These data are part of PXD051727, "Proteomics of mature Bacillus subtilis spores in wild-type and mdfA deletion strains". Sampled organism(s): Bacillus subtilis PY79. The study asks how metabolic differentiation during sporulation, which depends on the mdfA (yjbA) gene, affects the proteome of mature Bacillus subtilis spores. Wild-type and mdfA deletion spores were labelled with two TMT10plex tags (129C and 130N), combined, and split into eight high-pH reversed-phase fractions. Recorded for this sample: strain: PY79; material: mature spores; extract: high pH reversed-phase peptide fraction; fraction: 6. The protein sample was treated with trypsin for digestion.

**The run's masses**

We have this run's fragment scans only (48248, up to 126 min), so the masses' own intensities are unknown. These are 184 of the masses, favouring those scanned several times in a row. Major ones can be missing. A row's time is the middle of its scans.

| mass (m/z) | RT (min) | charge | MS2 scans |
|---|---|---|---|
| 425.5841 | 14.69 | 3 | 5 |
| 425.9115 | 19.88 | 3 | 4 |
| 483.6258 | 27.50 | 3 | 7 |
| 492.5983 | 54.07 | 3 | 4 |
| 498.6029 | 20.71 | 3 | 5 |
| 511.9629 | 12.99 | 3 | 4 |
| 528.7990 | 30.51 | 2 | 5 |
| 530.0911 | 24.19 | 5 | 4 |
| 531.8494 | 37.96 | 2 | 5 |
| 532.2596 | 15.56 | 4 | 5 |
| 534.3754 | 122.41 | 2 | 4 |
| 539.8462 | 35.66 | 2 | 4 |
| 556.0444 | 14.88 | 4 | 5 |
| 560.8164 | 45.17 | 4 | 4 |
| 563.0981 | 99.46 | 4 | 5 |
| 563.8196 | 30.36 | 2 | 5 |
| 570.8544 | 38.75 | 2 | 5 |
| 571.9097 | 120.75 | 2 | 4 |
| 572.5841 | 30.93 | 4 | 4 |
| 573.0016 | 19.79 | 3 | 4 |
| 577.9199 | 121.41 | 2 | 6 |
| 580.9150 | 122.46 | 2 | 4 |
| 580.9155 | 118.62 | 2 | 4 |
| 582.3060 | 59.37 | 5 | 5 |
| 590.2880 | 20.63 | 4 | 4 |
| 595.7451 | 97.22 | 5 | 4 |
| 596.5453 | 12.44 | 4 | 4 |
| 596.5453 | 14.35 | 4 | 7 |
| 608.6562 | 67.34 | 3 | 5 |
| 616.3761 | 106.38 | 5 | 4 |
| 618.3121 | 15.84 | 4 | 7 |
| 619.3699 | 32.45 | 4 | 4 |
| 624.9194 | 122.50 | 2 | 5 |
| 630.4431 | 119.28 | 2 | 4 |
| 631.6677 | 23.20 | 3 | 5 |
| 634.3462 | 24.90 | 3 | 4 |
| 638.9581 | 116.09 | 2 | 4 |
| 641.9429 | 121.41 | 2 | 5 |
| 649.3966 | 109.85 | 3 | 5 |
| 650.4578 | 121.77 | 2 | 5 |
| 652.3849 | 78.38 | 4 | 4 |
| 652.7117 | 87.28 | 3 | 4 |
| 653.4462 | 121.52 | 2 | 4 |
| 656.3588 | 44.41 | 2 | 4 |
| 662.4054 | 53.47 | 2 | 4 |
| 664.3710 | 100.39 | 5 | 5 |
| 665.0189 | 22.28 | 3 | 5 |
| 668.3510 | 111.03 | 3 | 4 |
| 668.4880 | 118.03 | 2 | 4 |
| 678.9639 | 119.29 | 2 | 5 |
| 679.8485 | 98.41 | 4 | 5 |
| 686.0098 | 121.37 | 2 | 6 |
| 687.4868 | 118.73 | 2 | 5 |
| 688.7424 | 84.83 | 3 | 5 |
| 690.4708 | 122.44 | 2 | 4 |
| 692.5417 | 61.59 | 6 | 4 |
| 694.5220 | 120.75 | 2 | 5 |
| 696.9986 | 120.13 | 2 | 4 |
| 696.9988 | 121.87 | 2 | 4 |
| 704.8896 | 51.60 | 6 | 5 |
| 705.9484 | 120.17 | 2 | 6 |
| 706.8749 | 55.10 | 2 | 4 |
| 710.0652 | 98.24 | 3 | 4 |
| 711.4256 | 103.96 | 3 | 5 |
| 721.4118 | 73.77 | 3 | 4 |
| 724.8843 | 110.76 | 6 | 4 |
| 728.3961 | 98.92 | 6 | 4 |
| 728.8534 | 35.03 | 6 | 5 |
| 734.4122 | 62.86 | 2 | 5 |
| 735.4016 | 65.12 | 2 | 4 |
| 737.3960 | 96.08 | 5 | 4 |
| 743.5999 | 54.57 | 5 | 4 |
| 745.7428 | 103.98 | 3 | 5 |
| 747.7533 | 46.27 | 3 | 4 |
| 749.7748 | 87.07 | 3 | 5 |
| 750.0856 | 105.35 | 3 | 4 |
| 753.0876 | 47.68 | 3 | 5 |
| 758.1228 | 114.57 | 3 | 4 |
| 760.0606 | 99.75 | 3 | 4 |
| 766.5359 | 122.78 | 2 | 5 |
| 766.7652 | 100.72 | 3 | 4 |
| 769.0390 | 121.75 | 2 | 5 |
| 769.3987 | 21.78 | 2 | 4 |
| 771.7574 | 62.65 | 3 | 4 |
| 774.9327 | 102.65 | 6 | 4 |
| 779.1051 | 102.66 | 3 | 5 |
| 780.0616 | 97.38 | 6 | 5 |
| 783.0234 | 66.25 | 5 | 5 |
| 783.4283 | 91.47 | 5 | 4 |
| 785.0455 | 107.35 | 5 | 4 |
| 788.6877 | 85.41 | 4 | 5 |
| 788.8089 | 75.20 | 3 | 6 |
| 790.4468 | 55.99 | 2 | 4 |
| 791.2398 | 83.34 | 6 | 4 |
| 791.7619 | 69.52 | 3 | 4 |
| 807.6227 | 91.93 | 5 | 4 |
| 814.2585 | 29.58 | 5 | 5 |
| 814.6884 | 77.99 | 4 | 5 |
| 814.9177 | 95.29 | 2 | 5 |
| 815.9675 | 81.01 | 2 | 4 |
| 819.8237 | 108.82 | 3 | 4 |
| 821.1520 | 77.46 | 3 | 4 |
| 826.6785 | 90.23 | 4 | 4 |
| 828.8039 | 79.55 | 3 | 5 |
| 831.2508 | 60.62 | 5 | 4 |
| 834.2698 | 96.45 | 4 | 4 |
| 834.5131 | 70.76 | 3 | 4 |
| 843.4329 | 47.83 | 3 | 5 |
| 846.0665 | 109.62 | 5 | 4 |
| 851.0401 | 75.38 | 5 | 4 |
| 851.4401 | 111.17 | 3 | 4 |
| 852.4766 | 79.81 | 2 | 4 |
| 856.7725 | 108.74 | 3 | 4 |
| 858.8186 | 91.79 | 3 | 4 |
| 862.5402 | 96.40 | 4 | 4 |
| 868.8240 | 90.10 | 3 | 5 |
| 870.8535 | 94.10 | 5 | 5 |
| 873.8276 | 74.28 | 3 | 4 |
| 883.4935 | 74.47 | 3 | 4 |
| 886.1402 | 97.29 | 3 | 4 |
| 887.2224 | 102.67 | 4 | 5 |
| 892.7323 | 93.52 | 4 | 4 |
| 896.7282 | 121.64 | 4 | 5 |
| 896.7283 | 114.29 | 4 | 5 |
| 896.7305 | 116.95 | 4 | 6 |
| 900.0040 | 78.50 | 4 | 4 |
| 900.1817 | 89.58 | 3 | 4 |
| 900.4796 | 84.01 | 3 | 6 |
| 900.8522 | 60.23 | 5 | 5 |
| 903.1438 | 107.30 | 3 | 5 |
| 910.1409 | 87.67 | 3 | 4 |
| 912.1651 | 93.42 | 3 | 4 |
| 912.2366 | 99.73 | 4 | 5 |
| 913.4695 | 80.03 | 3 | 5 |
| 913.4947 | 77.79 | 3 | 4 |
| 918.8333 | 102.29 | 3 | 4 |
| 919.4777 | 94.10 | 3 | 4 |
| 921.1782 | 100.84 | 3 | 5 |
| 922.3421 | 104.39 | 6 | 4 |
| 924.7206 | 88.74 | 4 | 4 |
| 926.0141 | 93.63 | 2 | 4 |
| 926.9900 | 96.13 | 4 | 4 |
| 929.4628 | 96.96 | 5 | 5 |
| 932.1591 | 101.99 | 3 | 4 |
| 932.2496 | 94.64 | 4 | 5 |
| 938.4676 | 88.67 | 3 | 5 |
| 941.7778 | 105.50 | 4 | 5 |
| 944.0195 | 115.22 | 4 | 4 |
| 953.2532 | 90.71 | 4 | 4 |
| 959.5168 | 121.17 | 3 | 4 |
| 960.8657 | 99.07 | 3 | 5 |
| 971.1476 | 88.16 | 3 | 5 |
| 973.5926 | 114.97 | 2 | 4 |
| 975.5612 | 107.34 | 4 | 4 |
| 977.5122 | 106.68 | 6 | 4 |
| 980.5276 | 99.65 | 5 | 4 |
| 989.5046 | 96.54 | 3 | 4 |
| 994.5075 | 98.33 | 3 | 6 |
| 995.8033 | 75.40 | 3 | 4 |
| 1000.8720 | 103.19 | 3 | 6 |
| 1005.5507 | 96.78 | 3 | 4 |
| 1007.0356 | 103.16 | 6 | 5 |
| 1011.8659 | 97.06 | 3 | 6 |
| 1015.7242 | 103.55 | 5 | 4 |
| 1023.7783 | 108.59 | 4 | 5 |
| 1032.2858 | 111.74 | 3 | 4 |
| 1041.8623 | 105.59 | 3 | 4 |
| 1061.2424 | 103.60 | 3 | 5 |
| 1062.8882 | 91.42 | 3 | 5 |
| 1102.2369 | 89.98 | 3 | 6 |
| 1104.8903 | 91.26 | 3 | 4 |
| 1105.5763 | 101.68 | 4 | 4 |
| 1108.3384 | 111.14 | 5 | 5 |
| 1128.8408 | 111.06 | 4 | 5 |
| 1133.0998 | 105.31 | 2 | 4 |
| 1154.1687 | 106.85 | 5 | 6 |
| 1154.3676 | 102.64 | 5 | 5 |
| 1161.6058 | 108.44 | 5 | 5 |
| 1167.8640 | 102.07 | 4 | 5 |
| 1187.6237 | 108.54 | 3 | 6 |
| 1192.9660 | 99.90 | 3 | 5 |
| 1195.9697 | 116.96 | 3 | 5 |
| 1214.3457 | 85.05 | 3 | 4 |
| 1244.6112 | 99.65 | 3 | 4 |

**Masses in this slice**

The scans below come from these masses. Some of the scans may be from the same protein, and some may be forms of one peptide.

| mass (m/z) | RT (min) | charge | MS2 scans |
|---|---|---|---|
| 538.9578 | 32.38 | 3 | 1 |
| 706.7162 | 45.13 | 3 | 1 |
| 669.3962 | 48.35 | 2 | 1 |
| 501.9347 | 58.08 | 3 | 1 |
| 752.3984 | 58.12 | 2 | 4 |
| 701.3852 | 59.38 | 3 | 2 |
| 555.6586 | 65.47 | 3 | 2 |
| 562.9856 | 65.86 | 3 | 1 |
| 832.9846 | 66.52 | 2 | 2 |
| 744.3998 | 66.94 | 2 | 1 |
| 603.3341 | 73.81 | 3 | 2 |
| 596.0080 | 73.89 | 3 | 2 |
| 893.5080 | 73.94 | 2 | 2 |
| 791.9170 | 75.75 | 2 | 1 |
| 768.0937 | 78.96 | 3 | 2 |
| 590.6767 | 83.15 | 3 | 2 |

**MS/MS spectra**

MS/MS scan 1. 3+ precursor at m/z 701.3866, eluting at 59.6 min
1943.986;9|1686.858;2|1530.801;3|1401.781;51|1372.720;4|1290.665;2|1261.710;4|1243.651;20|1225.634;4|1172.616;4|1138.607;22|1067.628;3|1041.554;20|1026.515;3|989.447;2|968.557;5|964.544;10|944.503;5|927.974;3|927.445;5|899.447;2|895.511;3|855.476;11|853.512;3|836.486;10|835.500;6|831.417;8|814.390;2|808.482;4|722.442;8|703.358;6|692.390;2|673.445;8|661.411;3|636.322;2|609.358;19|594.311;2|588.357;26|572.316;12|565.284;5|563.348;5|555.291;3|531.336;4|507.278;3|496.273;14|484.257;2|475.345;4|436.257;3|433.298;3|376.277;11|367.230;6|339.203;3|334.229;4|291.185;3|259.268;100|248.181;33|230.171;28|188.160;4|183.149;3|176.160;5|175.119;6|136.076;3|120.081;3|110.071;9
Peptide call: [+229.1629]-HELLNQPPIQMPGGSVR, 99%
Peak labels: 230.171 -> whole tag, 1138.607 -> y11, 1041.554 -> y10, 609.358 -> b3, 496.273 -> b2, 572.316 -> y6, 964.544 -> b6, 836.486 -> b5, 110.071 -> imm H, 831.417 -> y8, 722.442 -> b4, 175.119 -> y1, 703.358 -> y7, 367.230 -> b1, 944.503 -> y9, 339.203 -> int PIQ, 436.257 -> int QPPI, 555.291 -> y6-NH3, 814.390 -> y8-NH3

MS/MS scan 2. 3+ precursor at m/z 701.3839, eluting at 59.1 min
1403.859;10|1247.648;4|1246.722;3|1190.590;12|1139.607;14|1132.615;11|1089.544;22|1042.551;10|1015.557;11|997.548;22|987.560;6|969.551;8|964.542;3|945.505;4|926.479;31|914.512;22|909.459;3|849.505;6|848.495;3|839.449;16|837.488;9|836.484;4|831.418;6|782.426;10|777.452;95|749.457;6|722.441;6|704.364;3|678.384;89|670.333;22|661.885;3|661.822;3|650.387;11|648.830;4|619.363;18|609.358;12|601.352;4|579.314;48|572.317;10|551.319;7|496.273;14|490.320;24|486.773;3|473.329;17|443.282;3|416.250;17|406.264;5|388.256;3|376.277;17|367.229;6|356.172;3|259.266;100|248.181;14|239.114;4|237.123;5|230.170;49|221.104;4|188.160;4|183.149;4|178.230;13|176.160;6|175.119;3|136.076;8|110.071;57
Same precursor as scan 1. Recurring here: scan 1's b2, b3, b4, b5, b6, y1, y6 and y8.
Peptide call: [+229.1629]-HELLNQPPIQMPGGSVR, 99%
Peak labels: 110.071 -> imm H, 230.170 -> whole tag, 579.314 -> y16+++, 496.273 -> b2, 609.358 -> b3, 572.317 -> y6, 367.229 -> b1, 831.418 -> y8, 722.441 -> b4, 836.484 -> b5, 964.542 -> b6, 175.119 -> y1

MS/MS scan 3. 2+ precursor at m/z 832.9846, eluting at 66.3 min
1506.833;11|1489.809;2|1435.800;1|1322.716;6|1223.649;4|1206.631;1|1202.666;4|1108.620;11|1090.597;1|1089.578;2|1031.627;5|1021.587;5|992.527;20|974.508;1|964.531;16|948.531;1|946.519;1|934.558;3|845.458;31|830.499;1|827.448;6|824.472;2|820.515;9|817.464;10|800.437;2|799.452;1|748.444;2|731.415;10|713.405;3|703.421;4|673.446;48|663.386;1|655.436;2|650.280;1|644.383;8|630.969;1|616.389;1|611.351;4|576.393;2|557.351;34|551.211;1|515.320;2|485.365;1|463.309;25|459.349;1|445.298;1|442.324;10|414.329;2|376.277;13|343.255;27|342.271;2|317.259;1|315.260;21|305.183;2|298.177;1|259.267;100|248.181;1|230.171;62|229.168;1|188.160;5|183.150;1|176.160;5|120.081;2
Peptide call: [+229.1629]-IVDSSNFPISK[+229.1629], 99%
Peak labels: 230.171 -> whole tag, 673.446 -> y4, 557.351 -> b3, 845.458 -> b6, 343.255 -> b1, 463.309 -> y2, 315.260 -> a1, 992.527 -> b7, 964.531 -> a7, 376.277 -> y1, 1108.620 -> y8, 817.464 -> a6, 442.324 -> b2, 731.415 -> b5, 820.515 -> y5, 644.383 -> b4, 827.448 -> b6-H2O, 1322.716 -> y10, 1021.587 -> y7, 1223.649 -> y9, 1202.666 -> b9, 703.421 -> a5, 934.558 -> y6, 713.405 -> b5-H2O, 414.329 -> a2, 120.081 -> imm F, 576.393 -> y3, 824.472 -> precursor-NH3++, 655.436 -> y4-H2O, 1089.578 -> b8, 616.389 -> a4, 445.298 -> y2-H2O, 298.177 -> int PIS, 1206.631 -> y9-NH3, 974.508 -> b7-H2O

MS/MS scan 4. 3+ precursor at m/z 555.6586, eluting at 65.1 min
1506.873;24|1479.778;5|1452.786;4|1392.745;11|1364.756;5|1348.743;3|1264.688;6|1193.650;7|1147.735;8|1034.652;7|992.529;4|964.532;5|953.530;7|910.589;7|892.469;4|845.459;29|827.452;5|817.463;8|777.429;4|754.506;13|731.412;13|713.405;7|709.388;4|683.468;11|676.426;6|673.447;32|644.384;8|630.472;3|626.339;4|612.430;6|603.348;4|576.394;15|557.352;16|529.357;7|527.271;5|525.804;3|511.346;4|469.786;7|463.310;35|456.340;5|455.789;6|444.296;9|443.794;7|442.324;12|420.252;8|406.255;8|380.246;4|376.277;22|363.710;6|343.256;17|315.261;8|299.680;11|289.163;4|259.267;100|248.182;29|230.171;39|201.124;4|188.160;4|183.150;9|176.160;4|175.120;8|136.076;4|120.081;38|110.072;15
Same neutral mass as scan 3, in a different charge state. Shared peaks include that scan's b4, b5, b6, b7, y1, y2, y3 and y4.
Peptide call: [+229.1629]-IVDSSNFPISK[+229.1629], 99%
Peak labels: 230.171 -> whole tag, 120.081 -> imm F, 463.310 -> y2, 673.447 -> y4, 845.459 -> b6, 376.277 -> y1, 343.256 -> b1, 557.352 -> b3, 576.394 -> y3, 731.412 -> b5, 442.324 -> b2, 644.384 -> b4, 817.463 -> a6, 315.261 -> a1, 529.357 -> a3, 713.405 -> b5-H2O, 964.532 -> a7, 827.452 -> b6-H2O, 992.529 -> b7

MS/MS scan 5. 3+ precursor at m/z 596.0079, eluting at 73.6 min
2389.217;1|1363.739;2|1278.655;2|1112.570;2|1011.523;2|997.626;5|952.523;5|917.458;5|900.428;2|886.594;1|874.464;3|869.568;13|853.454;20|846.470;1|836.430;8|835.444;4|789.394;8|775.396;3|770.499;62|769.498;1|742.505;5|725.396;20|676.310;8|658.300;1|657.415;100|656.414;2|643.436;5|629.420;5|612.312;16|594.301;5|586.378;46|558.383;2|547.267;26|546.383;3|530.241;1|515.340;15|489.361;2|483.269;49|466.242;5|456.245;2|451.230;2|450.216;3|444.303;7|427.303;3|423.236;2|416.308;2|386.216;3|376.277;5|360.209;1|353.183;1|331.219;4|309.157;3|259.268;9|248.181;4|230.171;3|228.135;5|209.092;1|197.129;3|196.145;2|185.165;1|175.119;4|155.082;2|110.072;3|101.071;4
Peptide call: [+229.1629]-TIAAALVQIEPGAM[+15.9949]R, 99%
Peak labels: 657.415 -> b5, 770.499 -> b6, 483.269 -> y5-CH4SO, 586.378 -> b4, 547.267 -> y5, 725.396 -> y7-CH4SO, 853.454 -> y8-CH4SO, 612.312 -> y6-CH4SO, 515.340 -> b3, 869.568 -> b7, 789.394 -> y7, 676.310 -> y6, 444.303 -> b2, 952.523 -> y9-CH4SO, 997.626 -> b8, 917.458 -> y8, 629.420 -> a5, 228.135 -> int VQ, 742.505 -> a6, 331.219 -> b1, 101.071 -> imm Q, 175.119 -> y1, 386.216 -> y4-CH4SO, 450.216 -> y4, 230.171 -> whole tag, 900.428 -> y8-NH3, 1112.570 -> y10-NH3, 558.383 -> a4, 416.308 -> a2, 155.082 -> int PG, 530.241 -> y5-NH3, 658.300 -> y6-H2O

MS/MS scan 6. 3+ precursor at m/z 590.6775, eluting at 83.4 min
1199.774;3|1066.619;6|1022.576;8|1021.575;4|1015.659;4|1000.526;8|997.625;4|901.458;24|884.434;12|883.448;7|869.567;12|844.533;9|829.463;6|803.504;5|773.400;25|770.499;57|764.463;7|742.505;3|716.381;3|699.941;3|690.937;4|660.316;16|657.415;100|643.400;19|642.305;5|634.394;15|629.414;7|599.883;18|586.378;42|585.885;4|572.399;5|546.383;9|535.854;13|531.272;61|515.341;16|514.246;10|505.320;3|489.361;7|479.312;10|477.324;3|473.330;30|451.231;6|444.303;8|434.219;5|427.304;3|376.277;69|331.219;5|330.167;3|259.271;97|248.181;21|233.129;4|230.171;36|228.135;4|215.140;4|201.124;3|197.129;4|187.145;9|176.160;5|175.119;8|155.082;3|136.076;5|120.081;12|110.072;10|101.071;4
Relative to scan 5, this peptide measures about 15.99 Da lighter. Recurring here: that scan's b2, b3, b4, b5, b6, b7, b8 and y1. Shifted by that mass: scan 5's y4 to 434.219, y5 to 531.272, y6 to 660.316, y7 to 773.400, y8 to 901.458.
Peptide call: [+229.1629]-TIAAALVQIEPGAMR, 99%
Peak labels: 657.415 -> b5, 531.272 -> y5, 770.499 -> b6, 586.378 -> b4, 230.171 -> whole tag, 773.400 -> y7, 901.458 -> y8, 515.341 -> b3, 660.316 -> y6, 869.567 -> b7, 884.434 -> y8-NH3, 514.246 -> y5-NH3, 175.119 -> y1, 444.303 -> b2, 1000.526 -> y9, 883.448 -> y8-H2O, 451.231 -> y8++, 642.305 -> y6-H2O, 434.219 -> y4, 331.219 -> b1, 228.135 -> int VQ, 101.071 -> imm Q, 997.625 -> b8, 742.505 -> a6, 155.082 -> int PG

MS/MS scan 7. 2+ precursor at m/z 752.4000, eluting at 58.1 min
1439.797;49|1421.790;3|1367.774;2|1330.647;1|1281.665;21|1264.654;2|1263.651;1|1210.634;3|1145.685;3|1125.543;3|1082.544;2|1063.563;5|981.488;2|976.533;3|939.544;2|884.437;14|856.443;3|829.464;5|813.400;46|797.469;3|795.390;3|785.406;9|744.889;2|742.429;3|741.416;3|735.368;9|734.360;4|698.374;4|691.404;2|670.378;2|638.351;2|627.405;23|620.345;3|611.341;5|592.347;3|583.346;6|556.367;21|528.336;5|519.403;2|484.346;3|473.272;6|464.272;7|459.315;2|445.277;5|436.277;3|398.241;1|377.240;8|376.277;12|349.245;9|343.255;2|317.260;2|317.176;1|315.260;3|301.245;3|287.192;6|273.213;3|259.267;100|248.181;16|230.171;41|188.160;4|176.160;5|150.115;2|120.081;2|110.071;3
Peptide call: [+229.1629]-FSFSDAPM[+15.9949]K[+229.1629], 99%
Peak labels: 813.400 -> b5, 230.171 -> whole tag, 627.405 -> y4-CH4SO, 556.367 -> y3-CH4SO, 884.437 -> b6, 376.277 -> y1, 785.406 -> a5, 349.245 -> a1, 377.240 -> b1, 464.272 -> b2, 583.346 -> a3, 1063.563 -> y8-CH4SO, 829.464 -> y6-CH4SO, 611.341 -> b3, 698.374 -> b4, 436.277 -> a2, 742.429 -> y5-CH4SO, 976.533 -> y7-CH4SO, 856.443 -> a6, 795.390 -> b5-H2O, 459.315 -> y2-CH4SO, 670.378 -> a4, 691.404 -> y4, 981.488 -> b7, 120.081 -> imm F

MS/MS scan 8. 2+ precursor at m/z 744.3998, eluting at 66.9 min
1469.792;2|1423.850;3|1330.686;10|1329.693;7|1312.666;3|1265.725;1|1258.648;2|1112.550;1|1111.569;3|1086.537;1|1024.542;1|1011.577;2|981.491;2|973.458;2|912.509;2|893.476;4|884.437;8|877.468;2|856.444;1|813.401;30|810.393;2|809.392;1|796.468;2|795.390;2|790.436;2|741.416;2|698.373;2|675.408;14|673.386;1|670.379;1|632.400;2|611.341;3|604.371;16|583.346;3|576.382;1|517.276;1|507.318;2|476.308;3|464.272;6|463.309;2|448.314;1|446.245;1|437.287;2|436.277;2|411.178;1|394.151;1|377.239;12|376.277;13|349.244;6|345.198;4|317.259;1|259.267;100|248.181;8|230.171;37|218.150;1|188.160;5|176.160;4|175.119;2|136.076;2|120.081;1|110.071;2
Compared with scan 7, this peptide measures about 16.00 Da lighter. The peaks in common include that scan's b1, b2, b3, b4, b5, b6, b7 and y1. Shifted by that mass: scan 7's y4 to 675.408.
Peptide call: [+229.1629]-FSFSDAPMK[+229.1629], 99%
Peak labels: 230.171 -> whole tag, 813.401 -> b5, 604.371 -> y3, 675.408 -> y4, 376.277 -> y1, 377.239 -> b1, 884.437 -> b6, 349.244 -> a1, 464.272 -> b2, 611.341 -> b3, 583.346 -> a3, 1111.569 -> y8, 698.373 -> b4, 877.468 -> y6, 436.277 -> a2, 790.436 -> y5, 507.318 -> y2, 795.390 -> b5-H2O, 981.491 -> b7, 1024.542 -> y7, 120.081 -> imm F, 670.379 -> a4, 856.444 -> a6

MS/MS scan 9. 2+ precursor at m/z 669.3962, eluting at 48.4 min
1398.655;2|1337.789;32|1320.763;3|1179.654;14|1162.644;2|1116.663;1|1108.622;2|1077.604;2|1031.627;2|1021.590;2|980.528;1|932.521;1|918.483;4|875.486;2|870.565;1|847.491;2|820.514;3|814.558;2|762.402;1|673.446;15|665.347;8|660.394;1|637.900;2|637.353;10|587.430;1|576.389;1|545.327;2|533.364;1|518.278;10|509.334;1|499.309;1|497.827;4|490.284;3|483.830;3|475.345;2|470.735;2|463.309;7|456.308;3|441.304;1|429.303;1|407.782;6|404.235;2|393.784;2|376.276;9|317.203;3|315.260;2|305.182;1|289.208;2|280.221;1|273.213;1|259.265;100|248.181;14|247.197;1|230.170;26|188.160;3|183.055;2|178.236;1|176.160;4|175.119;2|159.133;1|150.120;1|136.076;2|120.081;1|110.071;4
Compared with scan 4, the neutral mass is about 327.18 Da lighter. Recurring here: that scan's y1, y2, y3 and y4. Moved by the same mass: that scan's b4 to 317.203 (b1 here), b5 to 404.235 (b2 here), b6 to 518.278 (b3 here), b7 to 665.347 (b4 here).
Peptide call: [+229.1629]-SSNFPISK[+229.1629], 99%
Peak labels: 1337.789 -> precursor, 230.170 -> whole tag, 673.446 -> y4, 518.278 -> b3, 637.353 -> a4, 376.276 -> y1, 665.347 -> b4, 463.309 -> y2, 317.203 -> b1, 820.514 -> y5, 490.284 -> a3, 875.486 -> b6, 404.235 -> b2, 847.491 -> a6, 1021.590 -> y7, 289.208 -> a1, 762.402 -> b5, 660.394 -> precursor-H2O++, 120.081 -> imm F, 576.389 -> y3

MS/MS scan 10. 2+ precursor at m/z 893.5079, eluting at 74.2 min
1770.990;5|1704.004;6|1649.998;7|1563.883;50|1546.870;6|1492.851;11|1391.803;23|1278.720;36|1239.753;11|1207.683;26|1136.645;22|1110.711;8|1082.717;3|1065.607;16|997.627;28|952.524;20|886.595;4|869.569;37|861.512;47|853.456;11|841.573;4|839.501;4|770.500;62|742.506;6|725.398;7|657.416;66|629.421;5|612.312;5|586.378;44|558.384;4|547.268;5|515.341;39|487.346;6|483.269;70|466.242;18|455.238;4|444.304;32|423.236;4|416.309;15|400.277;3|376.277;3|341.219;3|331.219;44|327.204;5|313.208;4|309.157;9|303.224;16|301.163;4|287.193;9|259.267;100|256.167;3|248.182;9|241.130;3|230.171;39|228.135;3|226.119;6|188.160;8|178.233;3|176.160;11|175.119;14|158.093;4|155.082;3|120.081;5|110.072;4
Same neutral mass as scan 5, at another charge. Recurring here: that scan's b3, b4, b5, b6, b7, b8, y1 and y5.
Peptide call: [+229.1629]-TIAAALVQIEPGAM[+15.9949]R, 99%
Peak labels: 483.269 -> y5-CH4SO, 657.416 -> b5, 770.500 -> b6, 861.512 -> precursor-CH4SO++, 331.219 -> b1, 586.378 -> b4, 515.341 -> b3, 230.171 -> whole tag, 869.569 -> b7, 1278.720 -> y13-CH4SO, 444.304 -> b2, 997.627 -> b8, 1207.683 -> y12-CH4SO, 1391.803 -> y14-CH4SO, 1136.645 -> y11-CH4SO, 952.524 -> y9-CH4SO, 303.224 -> a1, 1065.607 -> y10-CH4SO, 416.309 -> a2, 175.119 -> y1, 853.456 -> y8-CH4SO, 1239.753 -> b10, 1110.711 -> b9, 725.398 -> y7-CH4SO, 487.346 -> a3, 226.119 -> int PGA, 742.506 -> a6, 629.421 -> a5, 547.268 -> y5, 612.312 -> y6-CH4SO, 327.204 -> int IAAA, 158.093 -> y1-NH3, 558.384 -> a4, 841.573 -> a7, 1082.717 -> a9, 341.219 -> int LVQ, 256.167 -> int IAA

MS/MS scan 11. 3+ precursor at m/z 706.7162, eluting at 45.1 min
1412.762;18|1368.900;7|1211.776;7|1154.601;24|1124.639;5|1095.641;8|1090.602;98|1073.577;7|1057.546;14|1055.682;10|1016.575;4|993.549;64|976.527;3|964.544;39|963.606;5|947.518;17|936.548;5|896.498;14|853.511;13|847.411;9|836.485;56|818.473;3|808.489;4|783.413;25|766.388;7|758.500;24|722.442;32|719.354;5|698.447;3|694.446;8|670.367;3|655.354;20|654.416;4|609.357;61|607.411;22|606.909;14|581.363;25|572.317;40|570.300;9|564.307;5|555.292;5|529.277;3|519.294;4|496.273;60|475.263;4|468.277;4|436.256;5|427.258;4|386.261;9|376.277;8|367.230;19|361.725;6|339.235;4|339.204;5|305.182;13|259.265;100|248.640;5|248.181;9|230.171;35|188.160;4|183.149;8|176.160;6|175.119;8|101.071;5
Compared with scan 1, this peptide measures about 15.99 Da heavier. The peaks in common include that scan's b1, b2, b3, b4, b5, b6, y1 and y6. Shifted by that mass: scan 1's y7 to 719.354, y8 to 847.411, y10 to 1057.546, y11 to 1154.601.
Peptide call: [+229.1629]-HELLNQPPIQM[+15.9949]PGGSVR, 99%
Peak labels: 1090.602 -> y11-CH4SO, 993.549 -> y10-CH4SO, 609.357 -> b3, 496.273 -> b2, 836.485 -> b5, 572.317 -> y6, 964.544 -> b6, 230.171 -> whole tag, 722.442 -> b4, 783.413 -> y8-CH4SO, 581.363 -> a3, 1154.601 -> y11, 655.354 -> y7-CH4SO, 367.230 -> b1, 947.518 -> b6-NH3, 1057.546 -> y10, 896.498 -> y9-CH4SO, 305.182 -> b3++, 847.411 -> y8, 175.119 -> y1, 694.446 -> a4, 361.725 -> b4++, 339.204 -> int PIQ, 719.354 -> y7, 248.640 -> b2++, 101.071 -> imm Q, 436.256 -> int QPPI, 555.292 -> y6-NH3, 936.548 -> a6, 339.235 -> a1, 468.277 -> a2, 475.263 -> y5, 808.489 -> a5, 529.277 -> y10++, 818.473 -> b5-H2O

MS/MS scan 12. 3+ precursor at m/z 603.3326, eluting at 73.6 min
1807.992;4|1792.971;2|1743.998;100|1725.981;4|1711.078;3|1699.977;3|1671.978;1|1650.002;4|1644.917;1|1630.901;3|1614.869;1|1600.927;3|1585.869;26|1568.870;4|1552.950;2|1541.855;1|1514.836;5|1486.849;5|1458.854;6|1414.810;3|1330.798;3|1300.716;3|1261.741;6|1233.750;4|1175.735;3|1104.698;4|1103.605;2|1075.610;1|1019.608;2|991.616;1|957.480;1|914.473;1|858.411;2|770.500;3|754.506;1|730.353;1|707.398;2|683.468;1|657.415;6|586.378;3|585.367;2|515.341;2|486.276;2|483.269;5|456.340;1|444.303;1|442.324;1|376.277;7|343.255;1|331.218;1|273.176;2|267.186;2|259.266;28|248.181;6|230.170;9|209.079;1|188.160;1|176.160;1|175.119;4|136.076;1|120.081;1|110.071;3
Peptide call: [+229.1629]-TIAAALVQIEPGAM[+15.9949]R with a sodium ion in place of a proton (+21.982 Da); the site is not settled, 35% / other, 65%
Peak labels: 230.170 -> whole tag, 1458.854 -> a13, 657.415 -> b5, 1261.741 -> b10, 483.269 -> y5-CH4SO, 1486.849 -> b13, 175.119 -> y1, 1233.750 -> a10, 1807.992 -> precursor, 586.378 -> b4, 770.500 -> b6, 515.341 -> b3, 331.218 -> b1, 444.303 -> b2

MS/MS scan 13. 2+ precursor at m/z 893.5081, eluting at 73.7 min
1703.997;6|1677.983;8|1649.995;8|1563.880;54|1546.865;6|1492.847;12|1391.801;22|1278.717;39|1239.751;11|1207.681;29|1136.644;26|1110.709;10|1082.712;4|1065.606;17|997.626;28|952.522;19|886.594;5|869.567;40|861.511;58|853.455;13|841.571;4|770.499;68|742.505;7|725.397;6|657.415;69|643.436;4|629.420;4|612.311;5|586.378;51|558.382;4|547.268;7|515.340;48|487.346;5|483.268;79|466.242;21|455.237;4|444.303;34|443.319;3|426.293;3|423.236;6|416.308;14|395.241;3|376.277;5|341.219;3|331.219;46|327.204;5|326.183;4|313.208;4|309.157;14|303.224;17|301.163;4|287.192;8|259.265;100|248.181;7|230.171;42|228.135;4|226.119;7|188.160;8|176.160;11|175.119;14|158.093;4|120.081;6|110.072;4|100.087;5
Same neutral mass as scan 5, in a different charge state and at about the same time. Shared peaks include scan 5's b3, b4, b5, b6, b7, b8, y1 and y5.
Peptide call: [+229.1629]-TIAAALVQIEPGAM[+15.9949]R, 99%
Peak labels: 483.268 -> y5-CH4SO, 657.415 -> b5, 770.499 -> b6, 861.511 -> precursor-CH4SO++, 586.378 -> b4, 515.340 -> b3, 331.219 -> b1, 230.171 -> whole tag, 869.567 -> b7, 1278.717 -> y13-CH4SO, 444.303 -> b2, 1207.681 -> y12-CH4SO, 997.626 -> b8, 1136.644 -> y11-CH4SO, 1391.801 -> y14-CH4SO, 952.522 -> y9-CH4SO, 303.224 -> a1, 1065.606 -> y10-CH4SO, 175.119 -> y1, 416.308 -> a2, 853.455 -> y8-CH4SO, 1239.751 -> b10, 1110.709 -> b9, 226.119 -> int PGA, 742.505 -> a6, 547.268 -> y5, 725.397 -> y7-CH4SO, 612.311 -> y6-CH4SO, 487.346 -> a3, 327.204 -> int IAAA, 629.420 -> a5, 841.571 -> a7, 1082.712 -> a9, 558.382 -> a4, 158.093 -> y1-NH3, 426.293 -> b2-H2O, 341.219 -> int LVQ

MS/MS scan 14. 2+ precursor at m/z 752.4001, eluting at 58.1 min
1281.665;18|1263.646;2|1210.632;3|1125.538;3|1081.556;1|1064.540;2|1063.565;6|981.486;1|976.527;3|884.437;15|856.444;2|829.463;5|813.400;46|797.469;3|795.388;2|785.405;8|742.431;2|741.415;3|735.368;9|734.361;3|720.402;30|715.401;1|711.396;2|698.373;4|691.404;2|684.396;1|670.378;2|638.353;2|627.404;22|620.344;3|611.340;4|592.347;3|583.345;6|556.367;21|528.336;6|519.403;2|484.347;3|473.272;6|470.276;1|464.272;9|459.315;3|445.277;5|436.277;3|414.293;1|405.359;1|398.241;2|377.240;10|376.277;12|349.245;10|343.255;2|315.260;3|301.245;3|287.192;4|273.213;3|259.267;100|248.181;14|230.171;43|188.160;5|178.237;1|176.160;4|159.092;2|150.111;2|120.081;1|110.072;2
The same precursor as scan 7 and at about the same time. Recurring here: that scan's b2, b3, b4, b5, b6, b7, y1 and y4.
Peptide call: [+229.1629]-FSFSDAPM[+15.9949]K[+229.1629], 99%
Peak labels: 813.400 -> b5, 230.171 -> whole tag, 720.402 -> precursor-CH4SO++, 627.404 -> y4-CH4SO, 556.367 -> y3-CH4SO, 884.437 -> b6, 376.277 -> y1, 377.240 -> b1, 349.245 -> a1, 464.272 -> b2, 785.405 -> a5, 583.345 -> a3, 1063.565 -> y8-CH4SO, 829.463 -> y6-CH4SO, 611.340 -> b3, 698.373 -> b4, 436.277 -> a2, 459.315 -> y2-CH4SO, 976.527 -> y7-CH4SO, 742.431 -> y5-CH4SO, 795.388 -> b5-H2O, 856.444 -> a6, 670.378 -> a4, 691.404 -> y4, 120.081 -> imm F, 981.486 -> b7

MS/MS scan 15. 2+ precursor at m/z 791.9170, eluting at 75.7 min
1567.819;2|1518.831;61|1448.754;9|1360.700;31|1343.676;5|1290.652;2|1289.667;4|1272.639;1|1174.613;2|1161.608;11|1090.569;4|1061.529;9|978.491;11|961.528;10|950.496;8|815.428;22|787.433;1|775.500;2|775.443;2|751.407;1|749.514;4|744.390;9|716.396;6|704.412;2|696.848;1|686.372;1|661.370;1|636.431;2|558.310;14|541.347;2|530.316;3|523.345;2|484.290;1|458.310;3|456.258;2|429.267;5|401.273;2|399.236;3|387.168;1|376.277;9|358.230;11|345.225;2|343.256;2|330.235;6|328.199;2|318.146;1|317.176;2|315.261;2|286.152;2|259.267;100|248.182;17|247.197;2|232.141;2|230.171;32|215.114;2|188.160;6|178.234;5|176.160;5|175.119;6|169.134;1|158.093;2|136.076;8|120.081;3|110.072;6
Peptide call: [+229.1629]-QAEWAYM[+15.9949]LLGR, 99%
Peak labels: 230.171 -> whole tag, 815.428 -> b5, 558.310 -> b3, 1161.608 -> y10-CH4SO, 978.491 -> b6, 358.230 -> b1, 961.528 -> y8-CH4SO, 1061.529 -> b7-CH4SO, 744.390 -> b4, 950.496 -> a6, 136.076 -> imm Y, 175.119 -> y1, 330.235 -> a1, 716.396 -> a4, 429.267 -> b2, 1090.569 -> y9-CH4SO, 458.310 -> y4, 530.316 -> a3, 1174.613 -> b8-CH4SO, 232.141 -> y2, 215.114 -> y2-NH3, 328.199 -> y3-NH3, 541.347 -> y5-CH4SO, 158.093 -> y1-NH3, 401.273 -> a2, 704.412 -> y6-CH4SO, 775.443 -> y7-CH4SO, 345.225 -> y3, 787.433 -> a5, 387.168 -> int AEW

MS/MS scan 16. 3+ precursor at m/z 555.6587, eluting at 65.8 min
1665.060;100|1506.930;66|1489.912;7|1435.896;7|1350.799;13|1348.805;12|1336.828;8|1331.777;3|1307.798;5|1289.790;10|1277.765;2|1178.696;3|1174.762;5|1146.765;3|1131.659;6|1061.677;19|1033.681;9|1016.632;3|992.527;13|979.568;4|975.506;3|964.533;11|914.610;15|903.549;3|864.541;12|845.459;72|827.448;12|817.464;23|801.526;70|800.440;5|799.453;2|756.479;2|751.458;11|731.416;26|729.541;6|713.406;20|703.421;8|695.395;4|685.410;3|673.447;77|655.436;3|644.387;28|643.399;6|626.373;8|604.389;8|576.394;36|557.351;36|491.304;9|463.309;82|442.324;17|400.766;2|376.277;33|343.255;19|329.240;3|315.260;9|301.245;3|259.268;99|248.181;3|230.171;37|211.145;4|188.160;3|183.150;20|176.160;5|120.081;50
Same precursor as scan 4. Recurring here: scan 4's b4, b5, b6, b7, y1, y2, y3 and y4.
Peptide call: [+229.1629]-IVDSSNFPISK[+229.1629], 99%
Peak labels: 463.309 -> y2, 673.447 -> y4, 845.459 -> b6, 120.081 -> imm F, 230.171 -> whole tag, 576.394 -> y3, 557.351 -> b3, 376.277 -> y1, 644.387 -> b4, 731.416 -> b5, 817.464 -> a6, 183.150 -> int PI-CO, 713.406 -> b5-H2O, 343.255 -> b1, 442.324 -> b2, 992.527 -> b7, 827.448 -> b6-H2O, 964.533 -> a7, 315.260 -> a1, 626.373 -> b4-H2O, 703.421 -> a5, 211.145 -> int PI, 655.436 -> y4-H2O, 975.506 -> b7-NH3
Probable co-eluting peptide: [+229.1629]-VK[+229.1629]DIFIDK[+229.1629]/3 at m/z 555.69, with 491.304 -> y2, 604.389 -> y3, 751.458 -> y4, 801.526 -> b3, 864.541 -> y5, 914.610 -> b4, 979.568 -> y6, 1061.677 -> b5, 1174.762 -> b6, 1289.790 -> b7, 1336.828 -> y7

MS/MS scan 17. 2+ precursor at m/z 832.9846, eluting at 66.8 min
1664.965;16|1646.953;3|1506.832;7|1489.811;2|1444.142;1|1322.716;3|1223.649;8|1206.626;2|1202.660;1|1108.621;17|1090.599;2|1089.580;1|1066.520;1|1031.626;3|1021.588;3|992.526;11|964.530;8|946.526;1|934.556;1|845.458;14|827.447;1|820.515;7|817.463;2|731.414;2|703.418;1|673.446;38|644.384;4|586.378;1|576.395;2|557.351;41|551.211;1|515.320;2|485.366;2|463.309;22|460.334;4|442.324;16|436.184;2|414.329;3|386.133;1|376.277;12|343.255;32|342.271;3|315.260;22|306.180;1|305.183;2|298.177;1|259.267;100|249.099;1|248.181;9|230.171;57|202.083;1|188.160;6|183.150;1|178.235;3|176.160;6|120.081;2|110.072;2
The same precursor as scan 3. Shared peaks include scan 3's y3, y4, y5, y6, y7, y8, y9 and y10.
Peptide call: [+229.1629]-IVDSSNFPISK[+229.1629], 99%
Peak labels: 230.171 -> whole tag, 557.351 -> b3, 673.446 -> y4, 343.255 -> b1, 315.260 -> a1, 463.309 -> y2, 1108.621 -> y8, 1664.965 -> precursor, 442.324 -> b2, 845.458 -> b6, 376.277 -> y1, 992.526 -> b7, 1223.649 -> y9, 964.530 -> a7, 820.515 -> y5, 644.384 -> b4, 414.329 -> a2, 1322.716 -> y10, 1021.588 -> y7, 576.395 -> y3, 731.414 -> b5, 120.081 -> imm F, 817.463 -> a6, 436.184 -> int SSNF, 1206.626 -> y9-NH3, 934.556 -> y6, 703.418 -> a5, 1202.660 -> b9, 827.447 -> b6-H2O, 1089.580 -> b8, 298.177 -> int PIS, 202.083 -> int SN

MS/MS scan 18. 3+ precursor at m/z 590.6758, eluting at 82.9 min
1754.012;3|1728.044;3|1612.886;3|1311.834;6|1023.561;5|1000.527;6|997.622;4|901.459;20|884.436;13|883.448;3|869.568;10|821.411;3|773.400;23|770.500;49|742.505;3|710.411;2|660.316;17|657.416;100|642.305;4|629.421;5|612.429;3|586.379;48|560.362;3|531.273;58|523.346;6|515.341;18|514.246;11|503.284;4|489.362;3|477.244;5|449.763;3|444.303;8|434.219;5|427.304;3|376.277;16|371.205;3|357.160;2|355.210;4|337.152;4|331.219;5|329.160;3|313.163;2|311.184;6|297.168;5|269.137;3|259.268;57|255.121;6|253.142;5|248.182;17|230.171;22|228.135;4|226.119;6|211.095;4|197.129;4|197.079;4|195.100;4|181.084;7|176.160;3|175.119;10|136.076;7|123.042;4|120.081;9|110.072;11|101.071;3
The same precursor as scan 6. The peaks in common include that scan's b8, y1, y4, y5, y6, y7, y8 and y9.
Peptide call: [+229.1629]-TIAAALVQIEPGAMR, 99%
Peak labels: 657.416 -> b5, 531.273 -> y5, 770.500 -> b6, 586.379 -> b4, 773.400 -> y7, 230.171 -> whole tag, 901.459 -> y8, 515.341 -> b3, 660.316 -> y6, 884.436 -> y8-NH3, 514.246 -> y5-NH3, 869.568 -> b7, 175.119 -> y1, 444.303 -> b2, 1000.527 -> y9, 226.119 -> int PGA, 629.421 -> a5, 434.219 -> y4, 331.219 -> b1, 228.135 -> int VQ, 642.305 -> y6-H2O, 997.622 -> b8, 101.071 -> imm Q, 742.505 -> a6, 883.448 -> y8-H2O, 357.160 -> int PGAM

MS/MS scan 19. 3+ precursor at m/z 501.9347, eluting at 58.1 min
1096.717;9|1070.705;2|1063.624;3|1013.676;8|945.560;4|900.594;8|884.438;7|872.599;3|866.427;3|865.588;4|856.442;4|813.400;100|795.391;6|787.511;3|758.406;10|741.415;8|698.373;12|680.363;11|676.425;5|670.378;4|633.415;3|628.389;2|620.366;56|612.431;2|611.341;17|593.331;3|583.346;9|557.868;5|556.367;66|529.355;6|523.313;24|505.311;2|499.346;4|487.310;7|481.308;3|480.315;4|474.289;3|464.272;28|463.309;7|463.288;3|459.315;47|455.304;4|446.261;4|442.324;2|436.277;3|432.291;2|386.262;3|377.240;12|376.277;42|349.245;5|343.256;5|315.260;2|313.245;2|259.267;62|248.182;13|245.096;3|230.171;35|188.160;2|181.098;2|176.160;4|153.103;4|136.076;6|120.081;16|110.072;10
The same neutral mass as scan 7, in a different charge state and at about the same time. Recurring here: scan 7's b1, b2, b3, b4, b5, b6 and y1.
Peptide call: [+229.1629]-FSFSDAPM[+15.9949]K[+229.1629], 99%
Peak labels: 813.400 -> b5, 556.367 -> y3-CH4SO, 620.366 -> y3, 459.315 -> y2-CH4SO, 376.277 -> y1, 230.171 -> whole tag, 464.272 -> b2, 523.313 -> y2, 611.341 -> b3, 120.081 -> imm F, 377.240 -> b1, 698.373 -> b4, 680.363 -> b4-H2O, 583.346 -> a3, 884.438 -> b6, 795.391 -> b5-H2O, 349.245 -> a1, 856.442 -> a6, 446.261 -> b2-H2O, 670.378 -> a4, 436.277 -> a2, 593.331 -> b3-H2O, 245.096 -> int PM[+15.9949], 866.427 -> b6-H2O

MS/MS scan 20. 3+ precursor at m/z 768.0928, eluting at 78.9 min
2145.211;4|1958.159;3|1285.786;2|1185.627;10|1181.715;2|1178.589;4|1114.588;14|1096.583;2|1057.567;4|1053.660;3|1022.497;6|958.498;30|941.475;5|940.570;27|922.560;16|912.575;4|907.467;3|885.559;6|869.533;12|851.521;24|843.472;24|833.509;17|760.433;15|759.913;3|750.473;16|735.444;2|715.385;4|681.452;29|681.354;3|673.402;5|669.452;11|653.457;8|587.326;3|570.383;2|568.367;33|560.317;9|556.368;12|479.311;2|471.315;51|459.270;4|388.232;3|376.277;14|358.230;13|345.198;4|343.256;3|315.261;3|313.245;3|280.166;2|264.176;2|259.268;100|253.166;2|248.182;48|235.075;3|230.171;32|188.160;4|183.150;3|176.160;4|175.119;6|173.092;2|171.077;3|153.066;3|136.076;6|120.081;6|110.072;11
Peptide call: [+229.1629]-QLPISTAIAGVN[+0.9840]M[+15.9949]SLTAGGVR, 99%
Peak labels: 471.315 -> b2, 568.367 -> b3, 230.171 -> whole tag, 958.498 -> y10-CH4SO, 681.452 -> b4, 940.570 -> b7, 843.472 -> y9-CH4SO, 851.521 -> b6-H2O, 922.560 -> b7-H2O, 750.473 -> b5-H2O, 760.433 -> y8, 1114.588 -> y12-CH4SO, 358.230 -> b1, 869.533 -> b6, 1185.627 -> y13-CH4SO, 560.317 -> y6, 653.457 -> a4, 175.119 -> y1, 1022.497 -> y10, 673.402 -> y7, 1057.567 -> y11-CH4SO, 459.270 -> y5, 912.575 -> a7, 1178.589 -> y12, 388.232 -> y4, 1053.660 -> b8, 907.467 -> y9, 1181.715 -> b10

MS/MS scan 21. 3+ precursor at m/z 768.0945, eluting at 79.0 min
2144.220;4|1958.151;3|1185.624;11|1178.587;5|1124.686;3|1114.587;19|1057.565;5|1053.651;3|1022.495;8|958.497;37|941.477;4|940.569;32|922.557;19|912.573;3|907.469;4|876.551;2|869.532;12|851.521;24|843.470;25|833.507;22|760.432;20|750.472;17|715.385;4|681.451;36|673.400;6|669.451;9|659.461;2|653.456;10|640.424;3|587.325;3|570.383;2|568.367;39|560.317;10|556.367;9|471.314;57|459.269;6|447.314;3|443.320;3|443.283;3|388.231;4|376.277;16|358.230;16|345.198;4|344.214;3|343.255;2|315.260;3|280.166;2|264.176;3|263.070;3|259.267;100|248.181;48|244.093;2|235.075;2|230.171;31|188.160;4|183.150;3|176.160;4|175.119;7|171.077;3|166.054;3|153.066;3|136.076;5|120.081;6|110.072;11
Same precursor as scan 20 and at about the same time. The peaks in common include scan 20's y4, y5, y6, y7, y8, y9, y10 and y12.
Peptide call: [+229.1629]-QLPISTAIAGVN[+0.9840]M[+15.9949]SLTAGGVR, 99%
Peak labels: 471.314 -> b2, 568.367 -> b3, 958.497 -> y10-CH4SO, 681.451 -> b4, 940.569 -> b7, 230.171 -> whole tag, 843.470 -> y9-CH4SO, 851.521 -> b6-H2O, 760.432 -> y8, 1114.587 -> y12-CH4SO, 922.557 -> b7-H2O, 750.472 -> b5-H2O, 358.230 -> b1, 869.532 -> b6, 1185.624 -> y13-CH4SO, 653.456 -> a4, 560.317 -> y6, 1022.495 -> y10, 175.119 -> y1, 673.400 -> y7, 459.269 -> y5, 1057.565 -> y11-CH4SO, 1178.587 -> y12, 907.469 -> y9, 388.231 -> y4, 1053.651 -> b8, 912.573 -> a7, 443.320 -> a2, 1124.686 -> b9, 263.070 -> int N[+0.9840]M[+15.9949], 235.075 -> int M[+15.9949]S

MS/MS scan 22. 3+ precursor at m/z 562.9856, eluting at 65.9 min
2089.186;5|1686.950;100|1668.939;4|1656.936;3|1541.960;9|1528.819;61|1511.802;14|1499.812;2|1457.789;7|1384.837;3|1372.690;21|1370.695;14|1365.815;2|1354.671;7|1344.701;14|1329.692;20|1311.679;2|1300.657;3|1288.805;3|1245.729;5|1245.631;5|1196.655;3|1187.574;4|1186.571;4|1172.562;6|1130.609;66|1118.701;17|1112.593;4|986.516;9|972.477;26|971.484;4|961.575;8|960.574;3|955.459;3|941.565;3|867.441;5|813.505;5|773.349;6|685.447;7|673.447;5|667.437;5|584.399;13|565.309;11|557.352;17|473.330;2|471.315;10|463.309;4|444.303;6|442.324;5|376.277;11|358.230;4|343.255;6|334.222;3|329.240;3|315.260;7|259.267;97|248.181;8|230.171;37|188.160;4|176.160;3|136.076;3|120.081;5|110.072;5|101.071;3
Peptide call: unknown

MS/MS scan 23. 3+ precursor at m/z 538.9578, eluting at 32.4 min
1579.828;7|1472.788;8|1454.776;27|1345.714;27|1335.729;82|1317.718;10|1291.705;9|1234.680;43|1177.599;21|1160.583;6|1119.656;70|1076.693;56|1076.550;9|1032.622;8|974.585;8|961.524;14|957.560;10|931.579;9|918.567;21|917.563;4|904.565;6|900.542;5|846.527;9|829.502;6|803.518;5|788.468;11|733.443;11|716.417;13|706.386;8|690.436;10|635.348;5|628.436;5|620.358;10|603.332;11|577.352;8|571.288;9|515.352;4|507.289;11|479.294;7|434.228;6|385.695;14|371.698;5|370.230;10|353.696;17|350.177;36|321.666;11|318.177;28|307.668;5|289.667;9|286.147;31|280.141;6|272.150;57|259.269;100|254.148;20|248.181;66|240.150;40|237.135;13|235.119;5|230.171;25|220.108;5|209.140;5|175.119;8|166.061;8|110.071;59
Peptide call: none found

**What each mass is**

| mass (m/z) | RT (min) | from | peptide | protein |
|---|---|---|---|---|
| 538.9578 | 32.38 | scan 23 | unlabelled | - |
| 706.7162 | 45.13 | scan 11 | [+229.1629]-HELLNQPPIQM[+15.9949]PGGSVR | oxdD |
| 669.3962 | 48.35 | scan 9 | [+229.1629]-SSNFPISK[+229.1629] | oxdD |
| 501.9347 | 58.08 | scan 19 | [+229.1629]-FSFSDAPM[+15.9949]K[+229.1629] | oxdD |
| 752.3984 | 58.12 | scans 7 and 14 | [+229.1629]-FSFSDAPM[+15.9949]K[+229.1629] | oxdD |
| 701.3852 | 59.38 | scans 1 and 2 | [+229.1629]-HELLNQPPIQMPGGSVR | oxdD |
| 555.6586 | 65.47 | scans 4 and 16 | [+229.1629]-IVDSSNFPISK[+229.1629] | oxdD |
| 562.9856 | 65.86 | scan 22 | unlabelled | - |
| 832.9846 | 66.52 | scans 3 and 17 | [+229.1629]-IVDSSNFPISK[+229.1629] | oxdD |
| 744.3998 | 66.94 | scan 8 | [+229.1629]-FSFSDAPMK[+229.1629] | oxdD |
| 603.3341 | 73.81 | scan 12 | [+229.1629]-TIAAALVQIEPGAM[+15.9949]R plus a sodium ion in place of a proton (+21.982 Da), site not determined (only a guess) | oxdD, if the peptide is right |
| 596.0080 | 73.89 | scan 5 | [+229.1629]-TIAAALVQIEPGAM[+15.9949]R | oxdD |
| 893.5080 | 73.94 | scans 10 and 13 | [+229.1629]-TIAAALVQIEPGAM[+15.9949]R | oxdD |
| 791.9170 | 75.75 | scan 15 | [+229.1629]-QAEWAYM[+15.9949]LLGR | oxdD |
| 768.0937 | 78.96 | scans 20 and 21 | [+229.1629]-QLPISTAIAGVN[+0.9840]M[+15.9949]SLTAGGVR | oxdD |
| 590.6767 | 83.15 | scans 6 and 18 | [+229.1629]-TIAAALVQIEPGAMR | oxdD |

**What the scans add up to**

- Scans 1, 2, 3, 4, 5, 6, 7, 8, 9, 10, 11, 13, 14, 15, 16, 17, 18, 19, 20 and 21: 7 peptides of Oxalate decarboxylase OxdD (oxdD, O34767). These scans cover residues 59-67, 81-101, 108-118 and 236-278 of its 392 residues. Scan 12 may belong here too.